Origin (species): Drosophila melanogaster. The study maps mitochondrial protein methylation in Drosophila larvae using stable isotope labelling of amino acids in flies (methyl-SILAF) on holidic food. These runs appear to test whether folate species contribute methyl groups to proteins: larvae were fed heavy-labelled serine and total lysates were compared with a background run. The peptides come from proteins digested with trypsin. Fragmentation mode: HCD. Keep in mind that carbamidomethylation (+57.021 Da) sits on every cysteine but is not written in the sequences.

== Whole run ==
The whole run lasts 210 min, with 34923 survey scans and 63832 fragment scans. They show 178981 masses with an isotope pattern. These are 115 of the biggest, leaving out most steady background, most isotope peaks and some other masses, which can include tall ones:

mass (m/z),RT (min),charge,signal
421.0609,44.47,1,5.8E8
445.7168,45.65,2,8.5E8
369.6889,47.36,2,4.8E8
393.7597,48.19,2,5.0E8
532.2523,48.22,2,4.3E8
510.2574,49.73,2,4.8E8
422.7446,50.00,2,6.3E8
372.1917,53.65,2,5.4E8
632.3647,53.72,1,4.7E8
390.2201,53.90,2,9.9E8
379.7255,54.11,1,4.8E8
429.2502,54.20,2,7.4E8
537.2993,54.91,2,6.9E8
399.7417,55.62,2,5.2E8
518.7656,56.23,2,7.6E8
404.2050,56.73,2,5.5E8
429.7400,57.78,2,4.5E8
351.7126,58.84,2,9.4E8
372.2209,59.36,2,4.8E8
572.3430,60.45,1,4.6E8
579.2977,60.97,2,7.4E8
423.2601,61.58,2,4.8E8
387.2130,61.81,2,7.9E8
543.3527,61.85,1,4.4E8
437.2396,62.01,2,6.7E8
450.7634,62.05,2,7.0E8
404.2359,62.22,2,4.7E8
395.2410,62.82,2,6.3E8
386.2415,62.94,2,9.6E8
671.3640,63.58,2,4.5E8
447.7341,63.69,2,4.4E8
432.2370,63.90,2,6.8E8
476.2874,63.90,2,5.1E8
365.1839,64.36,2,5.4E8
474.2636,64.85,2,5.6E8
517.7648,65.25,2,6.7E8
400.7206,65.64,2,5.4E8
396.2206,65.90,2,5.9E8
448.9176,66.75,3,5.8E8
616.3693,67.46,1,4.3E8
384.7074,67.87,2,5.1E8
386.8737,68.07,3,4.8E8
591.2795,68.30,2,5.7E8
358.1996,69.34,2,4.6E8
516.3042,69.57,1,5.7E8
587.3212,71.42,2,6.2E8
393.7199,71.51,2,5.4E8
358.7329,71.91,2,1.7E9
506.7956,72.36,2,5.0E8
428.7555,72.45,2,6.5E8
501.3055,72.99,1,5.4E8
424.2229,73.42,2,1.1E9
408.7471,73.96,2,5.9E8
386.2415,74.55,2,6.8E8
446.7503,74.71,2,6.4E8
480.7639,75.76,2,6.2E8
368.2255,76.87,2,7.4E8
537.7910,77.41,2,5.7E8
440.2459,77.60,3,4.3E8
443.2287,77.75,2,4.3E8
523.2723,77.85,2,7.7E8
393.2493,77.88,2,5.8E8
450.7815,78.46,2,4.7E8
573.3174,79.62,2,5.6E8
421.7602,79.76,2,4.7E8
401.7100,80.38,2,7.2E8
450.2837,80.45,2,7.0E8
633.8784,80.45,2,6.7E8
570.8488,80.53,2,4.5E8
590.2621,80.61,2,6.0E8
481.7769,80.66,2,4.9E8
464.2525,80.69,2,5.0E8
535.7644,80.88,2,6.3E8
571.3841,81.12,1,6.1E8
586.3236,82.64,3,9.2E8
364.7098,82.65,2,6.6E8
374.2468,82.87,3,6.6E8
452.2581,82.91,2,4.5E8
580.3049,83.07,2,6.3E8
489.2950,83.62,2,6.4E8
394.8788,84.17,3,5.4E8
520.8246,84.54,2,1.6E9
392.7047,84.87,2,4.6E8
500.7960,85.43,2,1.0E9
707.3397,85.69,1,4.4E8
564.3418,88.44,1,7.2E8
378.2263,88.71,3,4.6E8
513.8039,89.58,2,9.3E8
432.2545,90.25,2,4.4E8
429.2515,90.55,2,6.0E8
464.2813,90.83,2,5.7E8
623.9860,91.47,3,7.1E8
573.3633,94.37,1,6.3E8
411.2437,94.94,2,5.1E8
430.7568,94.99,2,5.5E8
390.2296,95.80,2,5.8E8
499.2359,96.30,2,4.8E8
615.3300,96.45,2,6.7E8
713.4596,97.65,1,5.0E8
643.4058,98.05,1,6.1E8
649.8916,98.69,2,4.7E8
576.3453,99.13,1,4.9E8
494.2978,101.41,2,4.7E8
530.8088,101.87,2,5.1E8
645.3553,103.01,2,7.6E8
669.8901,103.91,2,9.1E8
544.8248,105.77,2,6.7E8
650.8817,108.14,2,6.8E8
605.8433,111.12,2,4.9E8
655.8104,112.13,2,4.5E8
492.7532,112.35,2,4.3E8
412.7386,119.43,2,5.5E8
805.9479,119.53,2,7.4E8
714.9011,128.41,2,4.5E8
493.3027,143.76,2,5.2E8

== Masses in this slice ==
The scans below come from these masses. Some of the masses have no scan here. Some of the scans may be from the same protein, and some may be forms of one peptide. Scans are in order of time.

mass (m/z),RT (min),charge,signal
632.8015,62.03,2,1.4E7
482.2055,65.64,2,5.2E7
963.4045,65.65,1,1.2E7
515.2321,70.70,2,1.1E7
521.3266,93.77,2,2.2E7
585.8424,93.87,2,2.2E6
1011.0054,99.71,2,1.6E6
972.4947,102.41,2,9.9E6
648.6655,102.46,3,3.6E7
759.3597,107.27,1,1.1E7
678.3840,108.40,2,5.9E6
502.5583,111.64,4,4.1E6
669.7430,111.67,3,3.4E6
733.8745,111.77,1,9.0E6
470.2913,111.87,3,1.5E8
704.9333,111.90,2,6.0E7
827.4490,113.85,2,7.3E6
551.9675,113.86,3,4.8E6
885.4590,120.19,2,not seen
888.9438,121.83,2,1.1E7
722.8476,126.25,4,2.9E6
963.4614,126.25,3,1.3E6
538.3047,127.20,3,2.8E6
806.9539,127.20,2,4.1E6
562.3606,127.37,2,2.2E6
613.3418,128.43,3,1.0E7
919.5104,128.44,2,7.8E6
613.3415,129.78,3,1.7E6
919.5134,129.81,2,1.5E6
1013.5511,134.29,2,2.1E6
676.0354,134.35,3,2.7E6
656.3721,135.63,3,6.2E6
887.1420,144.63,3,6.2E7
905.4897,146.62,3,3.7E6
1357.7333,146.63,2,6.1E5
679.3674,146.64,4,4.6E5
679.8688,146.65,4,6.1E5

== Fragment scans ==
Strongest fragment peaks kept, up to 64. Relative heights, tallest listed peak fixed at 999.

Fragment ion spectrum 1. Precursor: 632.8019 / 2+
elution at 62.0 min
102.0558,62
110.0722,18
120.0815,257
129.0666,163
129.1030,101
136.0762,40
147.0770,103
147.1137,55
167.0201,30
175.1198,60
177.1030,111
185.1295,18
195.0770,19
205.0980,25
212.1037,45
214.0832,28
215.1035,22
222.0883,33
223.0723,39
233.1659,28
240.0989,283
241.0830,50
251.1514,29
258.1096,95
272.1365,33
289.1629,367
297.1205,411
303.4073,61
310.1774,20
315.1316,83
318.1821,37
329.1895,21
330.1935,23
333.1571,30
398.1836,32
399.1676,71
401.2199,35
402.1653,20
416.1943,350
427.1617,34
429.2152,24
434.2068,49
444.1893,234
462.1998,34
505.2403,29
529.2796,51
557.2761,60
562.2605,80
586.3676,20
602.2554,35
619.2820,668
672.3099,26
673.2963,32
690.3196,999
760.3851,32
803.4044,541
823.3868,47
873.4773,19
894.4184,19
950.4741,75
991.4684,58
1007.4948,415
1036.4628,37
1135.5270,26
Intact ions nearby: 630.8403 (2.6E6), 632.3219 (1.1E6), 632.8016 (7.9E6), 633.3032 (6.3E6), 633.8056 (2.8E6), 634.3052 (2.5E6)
Peak assignments:
102.0558  a1
120.0815  imm. F
129.0666  internal AG
175.1198  y1
177.1030  internal GF-CO
185.1295  internal IA
205.0980  internal GF
240.0989  b2-H2O
241.0830  b2-NH3
258.1096  b2
272.1365  y2-NH3
289.1629  y2
297.1205  b3-H2O
315.1316  b3
318.1821  internal GFI
333.1571  internal QGF
434.2068  a4
444.1893  b4-H2O
462.1998  b4
505.2403  y4
557.2761  b5-H2O
562.2605  y5
602.2554  y6-NH3
619.2820  y6
672.3099  y7-H2O
673.2963  y7-NH3
690.3196  y7
803.4044  y8
950.4741  y9
1007.4948  y10
Best hit: EQGFIAGGTDNR
Match confidence: secure
Not ruled out: -

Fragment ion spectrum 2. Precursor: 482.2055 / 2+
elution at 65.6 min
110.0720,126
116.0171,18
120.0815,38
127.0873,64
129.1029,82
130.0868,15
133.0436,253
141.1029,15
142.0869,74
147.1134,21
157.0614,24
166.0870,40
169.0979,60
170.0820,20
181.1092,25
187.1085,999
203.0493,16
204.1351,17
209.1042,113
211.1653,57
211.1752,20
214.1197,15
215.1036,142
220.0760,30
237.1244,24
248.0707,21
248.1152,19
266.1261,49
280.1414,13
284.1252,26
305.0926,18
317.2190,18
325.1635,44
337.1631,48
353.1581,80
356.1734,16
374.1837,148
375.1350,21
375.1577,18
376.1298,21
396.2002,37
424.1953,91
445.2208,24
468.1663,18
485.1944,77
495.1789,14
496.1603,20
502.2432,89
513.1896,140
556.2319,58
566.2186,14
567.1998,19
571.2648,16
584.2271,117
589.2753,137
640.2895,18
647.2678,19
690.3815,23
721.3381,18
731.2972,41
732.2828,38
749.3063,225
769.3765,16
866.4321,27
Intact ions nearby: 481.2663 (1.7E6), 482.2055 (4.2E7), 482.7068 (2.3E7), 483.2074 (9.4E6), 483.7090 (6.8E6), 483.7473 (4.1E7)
Peak assignments:
110.0720  imm. H
120.0815  imm. F
133.0436  imm. C(cam)
166.0870  y1
181.1092  internal AH-CO
187.1085  a2
209.1042  internal AH
215.1036  b2
220.0760  internal CS-CO
237.1244  y2
248.0707  internal CS
266.1261  internal GAH
280.1414  internal AHA
305.0926  internal CSG
337.1631  internal GAHA
353.1581  internal SGAH
356.1734  y3-H2O
374.1837  y3
375.1350  b3
375.1577  y7(2+)
376.1298  internal CSGA
445.2208  y4
502.2432  y5
571.2648  y6-H2O
589.2753  y6
731.2972  y7-H2O
749.3063  y7
Best hit: DVCSGAHAF
Match confidence: secure
Not ruled out: -

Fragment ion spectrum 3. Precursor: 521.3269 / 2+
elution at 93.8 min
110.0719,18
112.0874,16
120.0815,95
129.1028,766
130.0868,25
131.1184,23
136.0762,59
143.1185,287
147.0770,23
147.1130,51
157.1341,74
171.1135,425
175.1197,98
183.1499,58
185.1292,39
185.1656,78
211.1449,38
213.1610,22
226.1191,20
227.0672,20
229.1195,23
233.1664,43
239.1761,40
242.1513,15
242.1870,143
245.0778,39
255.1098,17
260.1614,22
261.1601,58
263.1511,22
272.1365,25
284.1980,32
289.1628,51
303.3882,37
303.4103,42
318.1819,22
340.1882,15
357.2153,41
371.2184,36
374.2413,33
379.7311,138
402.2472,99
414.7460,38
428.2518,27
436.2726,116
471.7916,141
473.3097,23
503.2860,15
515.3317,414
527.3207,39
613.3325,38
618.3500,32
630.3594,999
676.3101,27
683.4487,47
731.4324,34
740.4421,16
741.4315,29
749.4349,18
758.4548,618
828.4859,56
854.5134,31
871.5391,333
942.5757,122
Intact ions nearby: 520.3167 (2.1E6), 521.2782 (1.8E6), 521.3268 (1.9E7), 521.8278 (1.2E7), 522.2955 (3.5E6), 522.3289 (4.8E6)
Peak assignments:
112.0874  imm. R-NH3
143.1185  a2
157.1341  internal AL-CO
171.1135  b2
175.1197  y1
185.1292  internal AL
229.1195  internal DL
242.1870  internal LK
272.1365  y2-NH3
284.1980  b3
289.1628  y2
357.2153  internal LKD
371.2184  y6-NH3(2+)
379.7311  y6(2+)
402.2472  y3
428.2518  internal ALKD
436.2726  y7(2+)
471.7916  y8(2+)
515.3317  y4
527.3207  b5
613.3325  y5-NH3
630.3594  y5
740.4421  y6-H2O
741.4315  y6-NH3
758.4548  y6
854.5134  y7-NH3
871.5391  y7
942.5757  y8
Best hit: VALKDLLNR
Match confidence: secure
Not ruled out: -

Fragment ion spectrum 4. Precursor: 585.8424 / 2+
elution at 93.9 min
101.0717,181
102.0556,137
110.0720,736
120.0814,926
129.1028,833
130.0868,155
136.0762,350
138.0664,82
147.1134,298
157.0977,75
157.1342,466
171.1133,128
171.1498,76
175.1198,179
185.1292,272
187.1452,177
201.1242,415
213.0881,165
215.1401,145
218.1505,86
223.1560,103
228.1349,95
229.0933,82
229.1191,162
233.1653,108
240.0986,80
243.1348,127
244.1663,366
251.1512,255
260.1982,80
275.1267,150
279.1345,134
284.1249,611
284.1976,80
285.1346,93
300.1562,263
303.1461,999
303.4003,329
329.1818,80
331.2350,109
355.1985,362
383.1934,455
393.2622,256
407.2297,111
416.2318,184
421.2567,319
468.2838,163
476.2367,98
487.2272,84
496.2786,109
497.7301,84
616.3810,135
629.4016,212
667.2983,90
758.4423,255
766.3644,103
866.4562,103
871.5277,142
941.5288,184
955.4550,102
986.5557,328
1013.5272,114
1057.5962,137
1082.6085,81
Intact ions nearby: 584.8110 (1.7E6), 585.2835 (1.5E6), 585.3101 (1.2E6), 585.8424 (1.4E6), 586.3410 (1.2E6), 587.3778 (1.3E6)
Peak assignments:
101.0717  imm. Q
102.0556  imm. E
129.1028  y1-H2O
130.0868  y1-NH3
147.1134  y1
157.1342  a2
185.1292  b2
260.1982  y2
300.1562  b3
331.2350  y3
629.4016  y6
758.4423  y7
871.5277  y8
986.5557  y9
1057.5962  y10
Best hit: LADLEAQVALK
Match confidence: secure
Not ruled out: -

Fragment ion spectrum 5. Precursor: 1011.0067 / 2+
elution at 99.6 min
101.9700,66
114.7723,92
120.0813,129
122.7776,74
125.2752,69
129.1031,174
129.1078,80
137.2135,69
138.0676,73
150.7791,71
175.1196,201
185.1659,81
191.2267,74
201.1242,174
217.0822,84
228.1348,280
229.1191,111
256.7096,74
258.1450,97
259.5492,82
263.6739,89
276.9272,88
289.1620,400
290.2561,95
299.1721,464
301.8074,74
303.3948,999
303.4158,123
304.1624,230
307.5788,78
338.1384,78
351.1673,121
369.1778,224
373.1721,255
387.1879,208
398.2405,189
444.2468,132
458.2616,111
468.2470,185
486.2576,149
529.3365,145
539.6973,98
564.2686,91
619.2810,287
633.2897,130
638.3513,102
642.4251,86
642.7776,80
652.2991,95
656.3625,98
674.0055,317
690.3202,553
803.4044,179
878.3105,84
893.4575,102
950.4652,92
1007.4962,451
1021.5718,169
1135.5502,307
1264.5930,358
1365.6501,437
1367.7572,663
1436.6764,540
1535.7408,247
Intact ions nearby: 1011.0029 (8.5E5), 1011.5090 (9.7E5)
Compared with scan 1, the neutral mass is about 756.41 Da heavier. Recurring here: that scan's y1, y2, y6, y7, y8, y9 and y10.
Peak assignments:
120.0813  imm. F
175.1196  y1
201.1242  internal EV-CO
217.0822  internal SE
229.1191  internal EV
258.1450  b3
289.1620  y2
299.1721  internal IAGG
369.1778  b4-H2O
373.1721  internal GSEV
387.1879  b4
458.2616  a5
468.2470  b5-H2O
486.2576  b5
619.2810  y6
638.3513  b7-H2O
656.3625  b7
690.3202  y7
803.4044  y8
950.4652  y9
1007.4962  y10
1135.5502  y11
1264.5930  y12
1365.6501  y13
1436.6764  y14
1535.7408  y15
Best hit: LGSEVVATEQGFIAGGTDNR
Match confidence: secure
Not ruled out: -

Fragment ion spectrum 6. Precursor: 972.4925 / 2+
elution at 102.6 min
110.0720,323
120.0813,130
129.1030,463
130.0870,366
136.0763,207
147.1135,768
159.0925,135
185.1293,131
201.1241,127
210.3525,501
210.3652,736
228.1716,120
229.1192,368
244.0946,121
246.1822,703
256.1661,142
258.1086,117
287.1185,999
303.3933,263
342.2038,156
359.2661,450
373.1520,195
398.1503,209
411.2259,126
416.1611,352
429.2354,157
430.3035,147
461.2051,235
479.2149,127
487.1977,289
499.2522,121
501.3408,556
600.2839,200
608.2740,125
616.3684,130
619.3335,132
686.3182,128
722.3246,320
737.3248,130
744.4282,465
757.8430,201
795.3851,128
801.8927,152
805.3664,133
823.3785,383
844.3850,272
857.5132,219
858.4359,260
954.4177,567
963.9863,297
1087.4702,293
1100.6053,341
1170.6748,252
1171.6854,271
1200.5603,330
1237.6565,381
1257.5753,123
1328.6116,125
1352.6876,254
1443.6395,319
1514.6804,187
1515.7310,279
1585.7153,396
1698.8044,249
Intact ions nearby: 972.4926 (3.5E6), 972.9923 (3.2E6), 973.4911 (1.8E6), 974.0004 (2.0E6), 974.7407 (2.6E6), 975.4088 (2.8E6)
Peak assignments:
110.0720  imm. H
129.1030  y1-H2O
130.0870  y1-NH3
136.0763  imm. Y
147.1135  y1
185.1293  internal AL
201.1241  a2
228.1716  y2-H2O
229.1192  b2
244.0946  internal EN
246.1822  y2
256.1661  internal AAL
258.1086  internal ADA
342.2038  b3
359.2661  y3
411.2259  b4-H2O
429.2354  b4
430.3035  y4
479.2149  internal DLSY
501.3408  y5
616.3684  y6
619.3335  y12(2+)
722.3246  b13(2+)
744.4282  y8
757.8430  b14(2+)
801.8927  y15(2+)
844.3850  b7
857.5132  y9
858.4359  y16(2+)
963.9863  prec-NH3(2+)
1087.4702  b9
1100.6053  y11
1200.5603  b10
1237.6565  y12
1257.5753  b11
1328.6116  b12
1352.6876  y13
1443.6395  b13
1514.6804  b14
1585.7153  b15
1698.8044  b16
Best hit: IDLSYDHENLGADAALVK
Match confidence: secure
Not ruled out: -

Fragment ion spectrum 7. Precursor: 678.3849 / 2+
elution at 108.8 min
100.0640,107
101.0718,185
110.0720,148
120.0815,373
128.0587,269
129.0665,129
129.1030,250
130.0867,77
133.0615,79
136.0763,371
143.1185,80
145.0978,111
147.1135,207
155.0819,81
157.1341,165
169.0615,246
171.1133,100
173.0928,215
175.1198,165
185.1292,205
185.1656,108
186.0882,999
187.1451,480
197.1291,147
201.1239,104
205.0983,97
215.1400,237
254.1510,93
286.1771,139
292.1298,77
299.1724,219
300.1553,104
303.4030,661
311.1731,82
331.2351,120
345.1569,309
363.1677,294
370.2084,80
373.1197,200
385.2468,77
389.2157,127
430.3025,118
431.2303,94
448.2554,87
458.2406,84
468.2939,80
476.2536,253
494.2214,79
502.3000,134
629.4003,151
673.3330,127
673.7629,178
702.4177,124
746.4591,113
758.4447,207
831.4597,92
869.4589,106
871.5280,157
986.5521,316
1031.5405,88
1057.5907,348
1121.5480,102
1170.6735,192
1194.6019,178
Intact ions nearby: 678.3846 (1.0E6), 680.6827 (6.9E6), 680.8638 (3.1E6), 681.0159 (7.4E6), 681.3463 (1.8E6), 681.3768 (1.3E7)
Relative to scan 4, this peptide measures about 185.09 Da heavier. The peaks in common include scan 4's y1, y3, y6, y7, y8, y9 and y10. Moved by the same mass: that scan's b2 to 370.2084 (b4 here).
Peak assignments:
101.0718  imm. Q
129.1030  y1-H2O
130.0867  y1-NH3
147.1135  y1
169.0615  b2-NH3
186.0882  b2
299.1724  b3
300.1553  internal LAD
331.2351  y3
370.2084  b4
430.3025  y4
629.4003  y6
758.4447  y7
871.5280  y8
986.5521  y9
1057.5907  y10
1170.6735  y11
Best hit: GQLADLEAQVALK
Match confidence: secure
Not ruled out: -

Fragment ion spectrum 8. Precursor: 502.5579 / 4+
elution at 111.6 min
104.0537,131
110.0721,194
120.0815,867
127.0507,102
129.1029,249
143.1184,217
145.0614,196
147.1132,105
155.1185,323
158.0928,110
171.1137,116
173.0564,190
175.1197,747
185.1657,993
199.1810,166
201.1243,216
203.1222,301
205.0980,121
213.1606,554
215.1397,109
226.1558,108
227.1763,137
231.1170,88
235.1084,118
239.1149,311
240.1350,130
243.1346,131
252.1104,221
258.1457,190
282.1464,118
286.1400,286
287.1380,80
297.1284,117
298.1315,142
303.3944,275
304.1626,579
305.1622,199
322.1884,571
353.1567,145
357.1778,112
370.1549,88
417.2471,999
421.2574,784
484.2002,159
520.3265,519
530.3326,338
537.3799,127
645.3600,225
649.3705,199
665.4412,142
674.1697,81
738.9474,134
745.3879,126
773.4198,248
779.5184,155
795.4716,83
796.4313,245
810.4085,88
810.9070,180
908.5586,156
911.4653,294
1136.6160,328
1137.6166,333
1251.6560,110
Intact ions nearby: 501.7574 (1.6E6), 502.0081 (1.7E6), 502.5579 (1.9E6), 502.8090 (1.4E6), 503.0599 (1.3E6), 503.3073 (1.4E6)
Peak assignments:
158.0928  y1-NH3
175.1197  y1
185.1657  a2
213.1606  b2
287.1380  y2-NH3
304.1626  y2
357.1778  internal IGAD
417.2471  y3
530.3326  y4
645.3600  y5
738.9474  b15(2+)
773.4198  y7
Best hit: VLEGAKKPAIIIGADLLER picked at isotope +1
Match confidence: probable
Not ruled out: -

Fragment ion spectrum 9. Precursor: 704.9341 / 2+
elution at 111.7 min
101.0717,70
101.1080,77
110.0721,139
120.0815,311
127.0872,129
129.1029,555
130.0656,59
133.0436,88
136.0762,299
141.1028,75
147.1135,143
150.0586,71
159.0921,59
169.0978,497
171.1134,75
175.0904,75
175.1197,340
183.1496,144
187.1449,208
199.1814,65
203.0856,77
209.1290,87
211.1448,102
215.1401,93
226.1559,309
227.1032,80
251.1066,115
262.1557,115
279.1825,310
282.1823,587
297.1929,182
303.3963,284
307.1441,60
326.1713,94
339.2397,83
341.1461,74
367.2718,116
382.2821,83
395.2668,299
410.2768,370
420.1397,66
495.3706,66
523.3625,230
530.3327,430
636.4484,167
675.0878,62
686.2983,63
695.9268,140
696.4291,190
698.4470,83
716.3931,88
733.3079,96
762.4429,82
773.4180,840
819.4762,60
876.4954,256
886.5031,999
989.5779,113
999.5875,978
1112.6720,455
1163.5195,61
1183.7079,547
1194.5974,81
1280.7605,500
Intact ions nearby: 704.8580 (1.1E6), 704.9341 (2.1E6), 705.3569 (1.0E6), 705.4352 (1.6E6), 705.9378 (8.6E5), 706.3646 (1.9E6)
Peak assignments:
101.1080  a1
141.1028  internal PA-CO
169.0978  internal PA
171.1134  internal IG
175.1197  y1
209.1290  b2-NH3
226.1559  b2
279.1825  b3-H2O
282.1823  internal PAI
297.1929  b3
382.2821  a4
395.2668  internal PAII
410.2768  b4
495.3706  a5
523.3625  b5
530.3327  y4
636.4484  b6
695.9268  prec-H2O(2+)
696.4291  prec-H2O(2+)+i
716.3931  y6
773.4180  y7
886.5031  y8
999.5875  y9
1112.6720  y10
1183.7079  y11
1280.7605  y12
Best hit: KPAIIIGADLLER
Match confidence: secure
Not ruled out: -

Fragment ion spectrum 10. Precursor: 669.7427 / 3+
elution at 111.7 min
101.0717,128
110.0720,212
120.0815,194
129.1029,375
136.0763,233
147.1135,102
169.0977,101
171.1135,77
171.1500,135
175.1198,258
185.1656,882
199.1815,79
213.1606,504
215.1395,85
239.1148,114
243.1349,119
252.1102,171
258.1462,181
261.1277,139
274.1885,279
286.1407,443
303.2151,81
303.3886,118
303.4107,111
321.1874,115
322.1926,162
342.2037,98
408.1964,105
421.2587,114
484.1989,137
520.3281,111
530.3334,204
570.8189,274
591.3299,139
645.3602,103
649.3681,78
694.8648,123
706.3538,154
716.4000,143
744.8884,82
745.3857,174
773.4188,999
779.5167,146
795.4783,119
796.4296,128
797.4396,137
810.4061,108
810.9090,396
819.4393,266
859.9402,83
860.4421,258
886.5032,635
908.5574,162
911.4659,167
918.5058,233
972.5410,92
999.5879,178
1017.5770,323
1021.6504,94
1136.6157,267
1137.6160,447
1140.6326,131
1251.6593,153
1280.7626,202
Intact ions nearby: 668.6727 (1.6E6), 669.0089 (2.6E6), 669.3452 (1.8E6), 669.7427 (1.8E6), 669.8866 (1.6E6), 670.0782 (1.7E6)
Peak assignments:
175.1198  y1
185.1656  a2
213.1606  b2
342.2037  b3
530.3334  y4
645.3602  y5
716.4000  y6
773.4188  y7
886.5032  y8
999.5879  y9
1280.7626  y12
Best hit: VLEGAKKPAIIIGADLLER picked at isotope +1
Match confidence: secure
Not ruled out: -

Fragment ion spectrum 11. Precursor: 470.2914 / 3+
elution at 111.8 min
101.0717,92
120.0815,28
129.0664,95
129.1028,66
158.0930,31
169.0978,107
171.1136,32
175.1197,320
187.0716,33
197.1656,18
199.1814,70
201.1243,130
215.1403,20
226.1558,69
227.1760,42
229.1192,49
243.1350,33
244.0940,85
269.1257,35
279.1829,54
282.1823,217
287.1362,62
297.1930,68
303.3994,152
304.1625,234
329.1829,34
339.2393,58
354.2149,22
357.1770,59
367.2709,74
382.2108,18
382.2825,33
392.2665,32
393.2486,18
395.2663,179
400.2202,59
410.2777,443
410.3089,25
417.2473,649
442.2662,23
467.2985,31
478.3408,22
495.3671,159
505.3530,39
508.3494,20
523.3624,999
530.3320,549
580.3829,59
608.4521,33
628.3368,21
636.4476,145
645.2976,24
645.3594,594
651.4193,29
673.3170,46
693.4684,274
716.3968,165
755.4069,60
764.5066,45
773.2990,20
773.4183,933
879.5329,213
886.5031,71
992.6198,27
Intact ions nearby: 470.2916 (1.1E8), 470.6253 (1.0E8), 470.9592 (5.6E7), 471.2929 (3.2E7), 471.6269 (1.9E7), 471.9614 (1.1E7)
Same neutral mass as scan 9, at another charge and at about the same time. Shared peaks include scan 9's b4, b5, b6, y1, y4, y6, y7 and y8.
Peak assignments:
101.0717  internal GA-CO
129.0664  internal GA
158.0930  y1-NH3
169.0978  internal PA
171.1136  internal IG
175.1197  y1
187.0716  internal AD
199.1814  internal II-CO
201.1243  internal DL-CO
215.1403  internal LE-CO
226.1558  b2
227.1760  internal II
229.1192  internal DL
243.1350  internal LE
244.0940  internal GAD
279.1829  b3-H2O
282.1823  internal PAI
287.1362  y2-NH3
297.1930  b3
304.1625  y2
357.1770  internal IGAD
382.2825  a4
392.2665  b4-H2O
393.2486  b4-NH3
395.2663  internal PAII
400.2202  y3-NH3
410.2777  b4
417.2473  y3
495.3671  a5
505.3530  b5-H2O
508.3494  internal PAIII
523.3624  b5
530.3320  y4
608.4521  a6
628.3368  y5-NH3
636.4476  b6
645.3594  y5
693.4684  b7
716.3968  y6
755.4069  y7-H2O
764.5066  b8
773.4183  y7
879.5329  b9
886.5031  y8
992.6198  b10
Best hit: KPAIIIGADLLER
Match confidence: secure
Not ruled out: -

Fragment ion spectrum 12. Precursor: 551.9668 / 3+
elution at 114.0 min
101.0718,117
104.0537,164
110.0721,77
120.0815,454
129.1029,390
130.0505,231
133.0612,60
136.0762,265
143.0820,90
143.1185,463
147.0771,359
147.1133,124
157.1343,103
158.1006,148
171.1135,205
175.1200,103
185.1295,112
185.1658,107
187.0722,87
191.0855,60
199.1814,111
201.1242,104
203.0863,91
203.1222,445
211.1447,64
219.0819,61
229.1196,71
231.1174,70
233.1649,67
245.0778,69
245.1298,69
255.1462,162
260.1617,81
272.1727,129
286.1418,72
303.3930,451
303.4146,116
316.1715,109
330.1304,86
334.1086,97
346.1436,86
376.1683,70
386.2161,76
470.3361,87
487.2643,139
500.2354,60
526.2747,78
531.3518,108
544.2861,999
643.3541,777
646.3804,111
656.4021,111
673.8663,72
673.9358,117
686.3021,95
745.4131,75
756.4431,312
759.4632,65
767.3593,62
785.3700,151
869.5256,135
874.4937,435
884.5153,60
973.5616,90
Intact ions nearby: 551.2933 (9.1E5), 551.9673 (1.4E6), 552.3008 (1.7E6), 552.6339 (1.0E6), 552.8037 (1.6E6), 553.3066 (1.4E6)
Peak assignments:
143.1185  a2
171.1135  b2
175.1200  y1
255.1462  y2-NH3
272.1727  y2
286.1418  internal DAV
330.1304  internal EEA
386.2161  y3
487.2643  y4
500.2354  b5
526.2747  y5-H2O
544.2861  y5
643.3541  y6
686.3021  b7
756.4431  y7
767.3593  b8-H2O
785.3700  b8
869.5256  y8
Best hit: GLEEADAVLLVGTNPR
Match confidence: secure
Not ruled out: -

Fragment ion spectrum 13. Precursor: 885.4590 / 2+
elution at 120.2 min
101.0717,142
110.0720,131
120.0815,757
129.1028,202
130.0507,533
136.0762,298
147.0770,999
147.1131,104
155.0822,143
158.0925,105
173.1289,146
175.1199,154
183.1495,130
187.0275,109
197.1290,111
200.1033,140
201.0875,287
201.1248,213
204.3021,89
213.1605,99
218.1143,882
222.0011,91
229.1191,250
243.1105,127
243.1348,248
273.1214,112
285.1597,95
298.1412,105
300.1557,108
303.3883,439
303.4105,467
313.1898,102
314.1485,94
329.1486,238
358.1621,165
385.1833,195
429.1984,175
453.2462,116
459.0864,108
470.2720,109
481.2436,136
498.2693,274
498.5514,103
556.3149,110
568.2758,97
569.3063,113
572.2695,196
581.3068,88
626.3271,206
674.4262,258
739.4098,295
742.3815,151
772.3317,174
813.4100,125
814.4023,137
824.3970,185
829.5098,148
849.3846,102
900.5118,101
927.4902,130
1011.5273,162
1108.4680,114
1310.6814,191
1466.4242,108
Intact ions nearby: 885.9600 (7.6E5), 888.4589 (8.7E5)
Peak assignments:
101.0717  imm. Q
130.0507  y1-NH3
147.0770  y1
200.1033  b3
201.0875  y2-NH3
218.1143  y2
243.1105  internal GGQ
273.1214  internal SGQ
300.1557  internal LAD
313.1898  internal QIA
314.1485  internal AGGQ
329.1486  y3-H2O
358.1621  internal DLE
385.1833  b5
429.1984  internal ADLE
470.2720  a6
481.2436  b6-NH3
498.2693  b6
569.3063  b7
626.3271  b8
739.4098  b9
1011.5273  b12
1310.6814  b15
Best hit: AAGGQIAGISGQLADLEAQ
Match confidence: secure
Not ruled out: -

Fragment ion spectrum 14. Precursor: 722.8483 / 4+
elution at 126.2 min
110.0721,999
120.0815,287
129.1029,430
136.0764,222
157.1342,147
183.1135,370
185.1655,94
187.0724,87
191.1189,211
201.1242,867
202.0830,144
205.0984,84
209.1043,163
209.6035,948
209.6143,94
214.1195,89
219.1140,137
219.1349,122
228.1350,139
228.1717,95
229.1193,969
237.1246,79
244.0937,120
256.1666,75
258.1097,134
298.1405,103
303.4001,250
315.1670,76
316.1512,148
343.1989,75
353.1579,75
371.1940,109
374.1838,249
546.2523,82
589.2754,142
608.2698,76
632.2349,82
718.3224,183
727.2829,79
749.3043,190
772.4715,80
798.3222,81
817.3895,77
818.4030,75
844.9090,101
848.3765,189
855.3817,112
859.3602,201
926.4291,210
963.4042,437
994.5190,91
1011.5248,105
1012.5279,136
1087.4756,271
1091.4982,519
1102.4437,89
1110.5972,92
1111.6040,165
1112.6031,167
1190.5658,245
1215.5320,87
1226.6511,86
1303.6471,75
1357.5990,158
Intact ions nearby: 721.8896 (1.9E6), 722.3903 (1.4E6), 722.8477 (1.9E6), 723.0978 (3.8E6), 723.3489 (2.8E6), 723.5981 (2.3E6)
Relative to scan 6, the neutral mass is about 944.39 Da heavier. The peaks in common include that scan's b2 and b9. Moved by the same mass: that scan's y1 to 1091.4982 (y10 here), y2 to 1190.5658 (y11 here), y3 to 1303.6471 (y12 here).
Peak assignments:
110.0721  imm. H
120.0815  imm. F
136.0764  imm. Y
187.0724  internal AD
201.1242  a2
209.1043  internal AH
219.1140  y2-H2O
228.1350  internal NL
228.1717  internal VK
229.1193  b2
237.1246  y2
244.0937  internal EN
256.1666  internal AAL
258.1097  internal ADA
298.1405  internal DLS-H2O
316.1512  internal DLS
343.1989  internal VKD
353.1579  internal SGAH
371.1940  internal DAAL
374.1838  y3
546.2523  y10(2+)
589.2754  y6
749.3043  y7
844.9090  y17(2+)
848.3765  y8
963.4042  y9
1087.4756  b9
1091.4982  y10
1190.5658  y11
1303.6471  y12
Best hit: IDLSYDHENLGADAALVKDVCSGAHAF
Match confidence: probable
Not ruled out: -

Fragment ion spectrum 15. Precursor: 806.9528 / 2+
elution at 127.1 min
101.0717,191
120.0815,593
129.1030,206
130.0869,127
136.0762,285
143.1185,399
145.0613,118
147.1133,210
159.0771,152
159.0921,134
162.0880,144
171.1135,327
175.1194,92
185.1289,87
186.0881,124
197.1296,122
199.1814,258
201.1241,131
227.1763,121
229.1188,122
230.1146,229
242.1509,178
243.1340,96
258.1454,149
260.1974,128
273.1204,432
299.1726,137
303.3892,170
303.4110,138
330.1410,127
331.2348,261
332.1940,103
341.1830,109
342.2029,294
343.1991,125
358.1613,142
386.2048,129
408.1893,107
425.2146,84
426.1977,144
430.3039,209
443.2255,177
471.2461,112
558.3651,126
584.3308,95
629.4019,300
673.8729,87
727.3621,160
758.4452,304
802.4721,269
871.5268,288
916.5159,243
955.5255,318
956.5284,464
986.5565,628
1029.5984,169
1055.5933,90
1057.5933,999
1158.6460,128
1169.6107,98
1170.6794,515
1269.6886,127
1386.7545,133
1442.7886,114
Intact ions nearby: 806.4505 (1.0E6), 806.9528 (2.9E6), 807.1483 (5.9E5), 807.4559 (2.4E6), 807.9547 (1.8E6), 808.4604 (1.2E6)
Against scan 7, this peptide measures about 257.14 Da heavier. Recurring here: scan 7's y3, y4, y6, y7, y8, y9, y10 and y11. Shifted by that mass: scan 7's b2 to 443.2255 (b5 here).
Peak assignments:
101.0717  imm. Q
129.1030  y1-H2O
130.0869  y1-NH3
143.1185  a2
145.0613  internal SG
147.1133  y1
171.1135  b2
185.1289  internal LA
186.0881  internal GQ
201.1241  internal IS
229.1188  internal DL
242.1509  internal QL
243.1340  internal LE
258.1454  b3
260.1974  y2
273.1204  internal SGQ
299.1726  internal GQL
331.2348  y3
358.1613  internal DLE
386.2048  internal ISGQ
425.2146  b5-H2O
426.1977  b5-NH3
430.3039  y4
443.2255  b5
558.3651  y5
629.4019  y6
758.4452  y7
871.5268  y8
986.5565  y9
1057.5933  y10
1170.6794  y11
1442.7886  y14
Best hit: GISGQLADLEAQVALK
Match confidence: secure
Not ruled out: -

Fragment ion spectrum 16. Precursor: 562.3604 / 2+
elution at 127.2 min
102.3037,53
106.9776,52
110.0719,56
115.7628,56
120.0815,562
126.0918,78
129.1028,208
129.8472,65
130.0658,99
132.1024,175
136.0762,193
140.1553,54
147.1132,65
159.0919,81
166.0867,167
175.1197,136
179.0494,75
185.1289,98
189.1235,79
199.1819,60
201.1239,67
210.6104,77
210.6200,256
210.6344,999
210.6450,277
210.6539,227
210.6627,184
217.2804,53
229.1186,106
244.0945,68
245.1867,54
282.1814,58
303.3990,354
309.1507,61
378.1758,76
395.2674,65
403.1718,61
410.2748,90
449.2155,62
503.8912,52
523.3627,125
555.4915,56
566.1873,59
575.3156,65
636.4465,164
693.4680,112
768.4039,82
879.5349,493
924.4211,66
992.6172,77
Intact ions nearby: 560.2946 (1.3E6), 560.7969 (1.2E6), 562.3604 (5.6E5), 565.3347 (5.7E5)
Compared with scan 11, the neutral mass is about 285.15 Da lighter. Recurring here: scan 11's b4, b5, b6, b7, b9 and b10. Moved by the same mass: scan 11's y3 to 132.1024 (y1 here), y4 to 245.1867 (y2 here).
Peak assignments:
132.1024  y1
245.1867  y2
410.2748  b4
523.3627  b5
636.4465  b6
693.4680  b7
879.5349  b9
992.6172  b10
Best hit: KPAIIIGADLL
Match confidence: secure
Not ruled out: -

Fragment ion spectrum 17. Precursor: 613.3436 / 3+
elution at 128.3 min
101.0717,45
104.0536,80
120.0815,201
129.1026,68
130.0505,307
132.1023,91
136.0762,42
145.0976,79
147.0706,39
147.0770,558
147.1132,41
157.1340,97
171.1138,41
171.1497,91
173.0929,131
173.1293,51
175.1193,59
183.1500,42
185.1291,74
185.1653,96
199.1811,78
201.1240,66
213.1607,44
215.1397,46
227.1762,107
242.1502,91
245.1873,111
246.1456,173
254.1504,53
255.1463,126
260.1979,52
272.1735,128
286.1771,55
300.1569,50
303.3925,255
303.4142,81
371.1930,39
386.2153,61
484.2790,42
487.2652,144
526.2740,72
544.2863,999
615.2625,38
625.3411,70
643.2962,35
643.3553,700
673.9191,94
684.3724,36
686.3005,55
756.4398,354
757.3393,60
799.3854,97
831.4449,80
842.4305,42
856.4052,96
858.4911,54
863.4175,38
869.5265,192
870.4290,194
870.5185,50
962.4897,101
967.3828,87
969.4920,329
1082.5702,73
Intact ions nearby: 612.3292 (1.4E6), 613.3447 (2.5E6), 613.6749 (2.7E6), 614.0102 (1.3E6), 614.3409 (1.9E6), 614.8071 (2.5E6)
Against scan 12, this peptide measures about 184.13 Da heavier. The peaks in common include that scan's y1, y2, y3, y4, y5, y6, y7 and y8. Shifted by that mass: that scan's b7 to 870.4290 (b9 here), b8 to 969.4920 (b10 here).
Peak assignments:
157.1340  a2
171.1138  internal GL
175.1193  y1
185.1291  b2
185.1653  internal VL-CO
199.1811  internal LL-CO
213.1607  internal VL
227.1762  internal LL
242.1502  b3
255.1463  y2-NH3
272.1735  y2
300.1569  internal GLE
371.1930  internal AGLE
386.2153  y3
484.2790  b5
487.2652  y4
526.2740  y5-H2O
544.2863  y5
625.3411  y6-H2O
643.3553  y6
756.4398  y7
799.3854  b8
842.4305  a9
869.5265  y8
870.4290  b9
969.4920  b10
1082.5702  b11
Best hit: IAGLEEADAVLLVGTNPR
Match confidence: secure
Not ruled out: -

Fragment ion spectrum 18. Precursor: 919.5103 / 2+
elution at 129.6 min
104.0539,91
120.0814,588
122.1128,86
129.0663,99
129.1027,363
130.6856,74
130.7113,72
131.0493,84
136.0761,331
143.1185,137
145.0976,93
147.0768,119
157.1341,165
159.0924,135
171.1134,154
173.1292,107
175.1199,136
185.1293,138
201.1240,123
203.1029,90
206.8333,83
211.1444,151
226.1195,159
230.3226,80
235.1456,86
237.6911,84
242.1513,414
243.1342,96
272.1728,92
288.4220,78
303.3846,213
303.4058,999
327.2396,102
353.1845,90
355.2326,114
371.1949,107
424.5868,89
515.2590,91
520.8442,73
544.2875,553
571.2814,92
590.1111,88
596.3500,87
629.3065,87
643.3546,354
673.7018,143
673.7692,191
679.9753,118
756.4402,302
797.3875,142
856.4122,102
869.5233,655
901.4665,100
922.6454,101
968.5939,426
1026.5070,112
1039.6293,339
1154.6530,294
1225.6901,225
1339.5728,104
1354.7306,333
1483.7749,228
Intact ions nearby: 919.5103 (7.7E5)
Same neutral mass as scan 17, in a different charge state. Shared peaks include scan 17's b2, b3, y1, y2, y5, y6, y7 and y8.
Peak assignments:
129.0663  internal AG
143.1185  internal GL-CO
157.1341  a2
171.1134  internal GL
175.1199  y1
185.1293  b2
242.1513  b3
243.1342  internal LE
272.1728  y2
327.2396  a4
355.2326  b4
371.1949  internal AGLE
544.2875  y5
643.3546  y6
756.4402  y7
869.5233  y8
968.5939  y9
1039.6293  y10
1154.6530  y11
1225.6901  y12
1354.7306  y13
1483.7749  y14
Best hit: IAGLEEADAVLLVGTNPR
Match confidence: secure
Not ruled out: -

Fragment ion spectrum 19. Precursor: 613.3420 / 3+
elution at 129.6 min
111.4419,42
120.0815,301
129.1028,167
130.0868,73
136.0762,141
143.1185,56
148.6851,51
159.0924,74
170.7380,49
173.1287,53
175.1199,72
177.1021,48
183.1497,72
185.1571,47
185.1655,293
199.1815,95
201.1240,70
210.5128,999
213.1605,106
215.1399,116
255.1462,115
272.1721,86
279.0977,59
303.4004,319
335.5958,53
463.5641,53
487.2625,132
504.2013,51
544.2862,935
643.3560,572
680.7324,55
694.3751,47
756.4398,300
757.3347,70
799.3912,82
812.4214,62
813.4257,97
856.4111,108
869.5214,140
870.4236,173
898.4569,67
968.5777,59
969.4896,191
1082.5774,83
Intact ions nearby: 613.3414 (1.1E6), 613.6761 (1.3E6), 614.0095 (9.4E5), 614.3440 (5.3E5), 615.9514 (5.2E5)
Same neutral mass as scan 18, at another charge and at about the same time. Recurring here: that scan's y1, y2, y5, y6, y7 and y8.
Peak assignments:
175.1199  y1
185.1655  internal VL-CO
213.1605  internal VL
255.1462  y2-NH3
272.1721  y2
487.2625  y4
544.2862  y5
643.3560  y6
756.4398  y7
799.3912  b8
869.5214  y8
870.4236  b9
969.4896  b10
1082.5774  b11
Best hit: IAGLEEADAVLLVGTNPR
Match confidence: secure
Not ruled out: -

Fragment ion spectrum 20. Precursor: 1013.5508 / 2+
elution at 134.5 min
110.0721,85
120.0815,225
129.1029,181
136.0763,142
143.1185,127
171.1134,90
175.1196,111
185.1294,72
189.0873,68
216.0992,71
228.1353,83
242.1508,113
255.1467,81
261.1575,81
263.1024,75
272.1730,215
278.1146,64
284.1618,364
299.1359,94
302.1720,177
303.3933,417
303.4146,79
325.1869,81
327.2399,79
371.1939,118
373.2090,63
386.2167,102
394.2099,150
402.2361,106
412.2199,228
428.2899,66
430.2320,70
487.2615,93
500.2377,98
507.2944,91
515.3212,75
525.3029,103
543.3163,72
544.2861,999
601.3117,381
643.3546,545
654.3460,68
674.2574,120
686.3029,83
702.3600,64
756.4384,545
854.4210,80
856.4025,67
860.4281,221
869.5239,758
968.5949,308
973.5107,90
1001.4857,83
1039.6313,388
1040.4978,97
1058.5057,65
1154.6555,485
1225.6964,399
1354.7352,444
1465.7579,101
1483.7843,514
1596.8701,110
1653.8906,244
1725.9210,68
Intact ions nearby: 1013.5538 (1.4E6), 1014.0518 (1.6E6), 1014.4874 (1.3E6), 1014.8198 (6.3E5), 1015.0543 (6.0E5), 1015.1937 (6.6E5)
Compared with scan 17, this peptide measures about 188.08 Da heavier. Recurring here: that scan's y1, y2, y3, y4, y5, y6, y7 and y8. Moved by the same mass: scan 17's b2 to 373.2090 (b4 here), b3 to 430.2320 (b5 here), b9 to 1058.5057 (b11 here).
Peak assignments:
143.1185  internal GL-CO
171.1134  internal GL
175.1196  y1
185.1294  internal IA
189.0873  b2
216.0992  internal TN
242.1508  internal IAG
255.1467  y2-NH3
272.1730  y2
284.1618  b3-H2O
302.1720  b3
371.1939  internal AGLE
373.2090  b4
386.2167  y3
402.2361  a5
412.2199  b5-H2O
430.2320  b5
487.2615  y4
515.3212  a6
525.3029  b6-H2O
543.3163  b6
544.2861  y5
643.3546  y6
654.3460  b7-H2O
756.4384  y7
854.4210  b9-H2O
869.5239  y8
968.5949  y9
1039.6313  y10
1040.4978  b11-H2O
1058.5057  b11
1154.6555  y11
1225.6964  y12
1354.7352  y13
1465.7579  y14-H2O
1483.7843  y14
1596.8701  y15
1653.8906  y16
Best hit: STIAGLEEADAVLLVGTNPR
Match confidence: secure
Not ruled out: -

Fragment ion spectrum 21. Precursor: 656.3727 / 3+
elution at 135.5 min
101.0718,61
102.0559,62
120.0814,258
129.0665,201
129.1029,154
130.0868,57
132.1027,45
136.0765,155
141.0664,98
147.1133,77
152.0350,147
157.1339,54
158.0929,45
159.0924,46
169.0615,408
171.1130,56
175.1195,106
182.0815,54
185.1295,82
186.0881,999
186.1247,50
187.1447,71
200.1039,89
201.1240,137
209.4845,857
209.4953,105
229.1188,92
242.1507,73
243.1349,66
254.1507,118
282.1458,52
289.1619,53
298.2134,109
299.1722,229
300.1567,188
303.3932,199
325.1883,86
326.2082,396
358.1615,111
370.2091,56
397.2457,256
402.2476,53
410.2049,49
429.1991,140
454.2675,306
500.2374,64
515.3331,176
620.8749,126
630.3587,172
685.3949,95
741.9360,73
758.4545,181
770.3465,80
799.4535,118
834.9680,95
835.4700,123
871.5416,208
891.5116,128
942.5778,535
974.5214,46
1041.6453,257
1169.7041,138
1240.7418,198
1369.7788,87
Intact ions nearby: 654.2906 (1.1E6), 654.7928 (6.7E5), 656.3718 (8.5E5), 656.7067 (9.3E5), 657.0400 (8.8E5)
Compared with scan 7, this peptide measures about 611.34 Da heavier. Recurring here: that scan's b2, b3 and b4. Shifted by that mass: scan 7's y1 to 758.4545 (y6 here), y3 to 942.5778 (y8 here), y4 to 1041.6453 (y9 here), y6 to 1240.7418 (y11 here), y7 to 1369.7788 (y12 here).
Peak assignments:
101.0718  imm. Q
102.0559  imm. E
157.1339  internal LA-CO
158.0929  a2
169.0615  b2-NH3
171.1130  internal VA
175.1195  y1
185.1295  internal LA
186.0881  b2
200.1039  internal AQ
201.1240  internal DL-CO
229.1188  internal DL
242.1507  internal QL
243.1349  internal LE
282.1458  b3-NH3
289.1619  y2
299.1722  b3
300.1567  internal LAD
358.1615  internal DLE
370.2091  b4
402.2476  y3
429.1991  internal ADLE
515.3331  y4
620.8749  y11(2+)
630.3587  y5
685.3949  y12(2+)
741.9360  y13(2+)
758.4545  y6
799.4535  y14(2+)
834.9680  y15(2+)
835.4700  y15(2+)+i
871.5416  y7
891.5116  y16(2+)
942.5778  y8
1041.6453  y9
1169.7041  y10
1240.7418  y11
1369.7788  y12
Best hit: GQLADLEAQVALKDLLNR
Match confidence: secure
Not ruled out: -

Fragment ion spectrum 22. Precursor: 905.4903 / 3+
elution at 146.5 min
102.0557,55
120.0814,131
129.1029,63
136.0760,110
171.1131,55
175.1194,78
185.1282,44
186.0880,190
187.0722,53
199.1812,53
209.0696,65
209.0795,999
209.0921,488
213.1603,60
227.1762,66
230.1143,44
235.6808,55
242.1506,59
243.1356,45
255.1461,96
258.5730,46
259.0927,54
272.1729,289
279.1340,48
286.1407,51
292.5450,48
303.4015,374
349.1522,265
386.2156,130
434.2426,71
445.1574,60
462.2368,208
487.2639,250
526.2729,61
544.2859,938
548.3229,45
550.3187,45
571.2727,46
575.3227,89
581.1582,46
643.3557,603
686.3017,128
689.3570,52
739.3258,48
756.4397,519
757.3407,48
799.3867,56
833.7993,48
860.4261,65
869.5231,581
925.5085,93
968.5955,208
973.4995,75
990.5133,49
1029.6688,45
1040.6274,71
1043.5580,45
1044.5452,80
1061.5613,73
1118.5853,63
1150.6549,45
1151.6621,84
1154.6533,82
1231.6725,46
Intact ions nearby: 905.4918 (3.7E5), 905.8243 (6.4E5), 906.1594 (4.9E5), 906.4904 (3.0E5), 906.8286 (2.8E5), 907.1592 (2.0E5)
Against scan 20, this peptide measures about 688.36 Da heavier. Recurring here: scan 20's y3, y4, y5, y6, y7, y8, y9 and y11. Shifted by that mass: scan 20's b4 to 1061.5613 (b10 here), b5 to 1118.5853 (b11 here), b6 to 1231.6725 (b12 here).
Peak assignments:
102.0557  imm. E
136.0760  imm. Y
171.1131  internal GL
175.1194  y1
185.1282  internal IA
186.0880  b2
187.0722  internal AD
199.1812  internal LL-CO
213.1603  internal VL
227.1762  internal LL
242.1506  internal IAG
243.1356  internal LE
255.1461  y2-NH3
259.0927  internal EE
272.1729  y2
286.1407  internal DAV
349.1522  b3
386.2156  y3
434.2426  a4
445.1574  internal EEAD
462.2368  b4
487.2639  y4
526.2729  y5-H2O
544.2859  y5
575.3227  b5
643.3557  y6
756.4397  y7
860.4261  b8-NH3
869.5231  y8
968.5955  y9
973.4995  b9-NH3
1043.5580  b10-H2O
1044.5452  b10-NH3
1061.5613  b10
1118.5853  b11
1154.6533  y11
1231.6725  b12
Best hit: ANYLLNSTIAGLEEADAVLLVGTNPR
Match confidence: secure
Not ruled out: -

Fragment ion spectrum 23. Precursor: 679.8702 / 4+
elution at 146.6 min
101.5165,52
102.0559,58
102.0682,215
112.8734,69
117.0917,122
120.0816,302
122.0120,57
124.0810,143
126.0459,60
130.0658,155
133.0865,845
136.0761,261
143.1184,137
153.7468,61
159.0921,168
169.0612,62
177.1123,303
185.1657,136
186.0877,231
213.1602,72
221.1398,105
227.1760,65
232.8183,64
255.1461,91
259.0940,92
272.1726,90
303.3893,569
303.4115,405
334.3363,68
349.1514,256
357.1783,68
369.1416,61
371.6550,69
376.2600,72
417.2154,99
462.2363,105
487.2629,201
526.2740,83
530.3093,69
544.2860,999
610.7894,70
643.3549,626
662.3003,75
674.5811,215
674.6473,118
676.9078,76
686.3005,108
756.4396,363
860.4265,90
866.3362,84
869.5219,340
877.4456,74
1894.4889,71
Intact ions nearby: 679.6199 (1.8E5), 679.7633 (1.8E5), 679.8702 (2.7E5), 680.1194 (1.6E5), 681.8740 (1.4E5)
Peak assignments:
102.0559  imm. E
136.0761  imm. Y
169.0612  b2-NH3
185.1657  internal VL-CO
186.0877  b2
213.1602  internal VL
227.1760  internal LL
255.1461  y2-NH3
259.0940  internal EE
272.1726  y2
349.1514  b3
357.1783  internal ADAV
462.2363  b4
487.2629  y4
526.2740  y5-H2O
544.2860  y5
643.3549  y6
756.4396  y7
869.5219  y8
877.4456  b8
Best hit: ANYLLNSTIAGLEEADAVLLVGTNPR picked at isotope +2
Match confidence: probable
Not ruled out: -

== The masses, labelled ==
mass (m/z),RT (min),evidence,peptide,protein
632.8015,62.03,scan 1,EQGFIAGGTDNR,ND-75
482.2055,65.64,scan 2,DVCSGAHAF,ND-75
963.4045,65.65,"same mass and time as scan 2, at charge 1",DVCSGAHAF,ND-75
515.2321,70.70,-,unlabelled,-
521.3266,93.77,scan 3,VALKDLLNR,ND-75
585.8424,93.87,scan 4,LADLEAQVALK,ND-75
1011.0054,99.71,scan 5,LGSEVVATEQGFIAGGTDNR,ND-75
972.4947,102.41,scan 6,IDLSYDHENLGADAALVK,ND-75
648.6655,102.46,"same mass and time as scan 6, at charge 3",IDLSYDHENLGADAALVK,ND-75
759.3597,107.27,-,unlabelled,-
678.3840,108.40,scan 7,GQLADLEAQVALK,ND-75
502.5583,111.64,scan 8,VLEGAKKPAIIIGADLLER picked at isotope +1,ND-75
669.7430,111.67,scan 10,VLEGAKKPAIIIGADLLER picked at isotope +1,ND-75
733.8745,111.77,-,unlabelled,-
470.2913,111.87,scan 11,KPAIIIGADLLER,ND-75
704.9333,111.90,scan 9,KPAIIIGADLLER,ND-75
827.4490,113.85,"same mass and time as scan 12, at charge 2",GLEEADAVLLVGTNPR,ND-75
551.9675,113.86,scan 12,GLEEADAVLLVGTNPR,ND-75
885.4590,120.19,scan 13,AAGGQIAGISGQLADLEAQ,ND-75
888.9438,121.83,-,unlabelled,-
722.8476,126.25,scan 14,IDLSYDHENLGADAALVKDVCSGAHAF,ND-75
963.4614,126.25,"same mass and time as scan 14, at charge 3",IDLSYDHENLGADAALVKDVCSGAHAF,ND-75
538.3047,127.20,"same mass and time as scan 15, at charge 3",GISGQLADLEAQVALK,ND-75
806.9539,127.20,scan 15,GISGQLADLEAQVALK,ND-75
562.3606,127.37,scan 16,KPAIIIGADLL,ND-75
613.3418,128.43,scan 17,IAGLEEADAVLLVGTNPR,ND-75
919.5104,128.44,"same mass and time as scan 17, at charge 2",IAGLEEADAVLLVGTNPR,ND-75
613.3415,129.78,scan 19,IAGLEEADAVLLVGTNPR,ND-75
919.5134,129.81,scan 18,IAGLEEADAVLLVGTNPR,ND-75
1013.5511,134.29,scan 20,STIAGLEEADAVLLVGTNPR,ND-75
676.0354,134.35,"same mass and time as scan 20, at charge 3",STIAGLEEADAVLLVGTNPR,ND-75
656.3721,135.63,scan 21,GQLADLEAQVALKDLLNR,ND-75
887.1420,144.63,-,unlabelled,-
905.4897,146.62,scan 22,ANYLLNSTIAGLEEADAVLLVGTNPR,ND-75
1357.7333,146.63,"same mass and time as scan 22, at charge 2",ANYLLNSTIAGLEEADAVLLVGTNPR,ND-75
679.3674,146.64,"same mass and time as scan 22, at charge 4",ANYLLNSTIAGLEEADAVLLVGTNPR,ND-75
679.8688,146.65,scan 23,ANYLLNSTIAGLEEADAVLLVGTNPR picked at isotope +2,ND-75

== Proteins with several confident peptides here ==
- Scans 1, 2, 3, 4, 5, 6, 7, 8, 9, 10, 11, 12, 13, 14, 15, 16, 17, 18, 19, 20, 21, 22 and 23: 18 peptides of NADH-ubiquinone oxidoreductase 75 kDa subunit, mitochondrial (ND-75, Q94511). These scans cover residues 346-419, 447-473 and 476-494 of its 731 residues.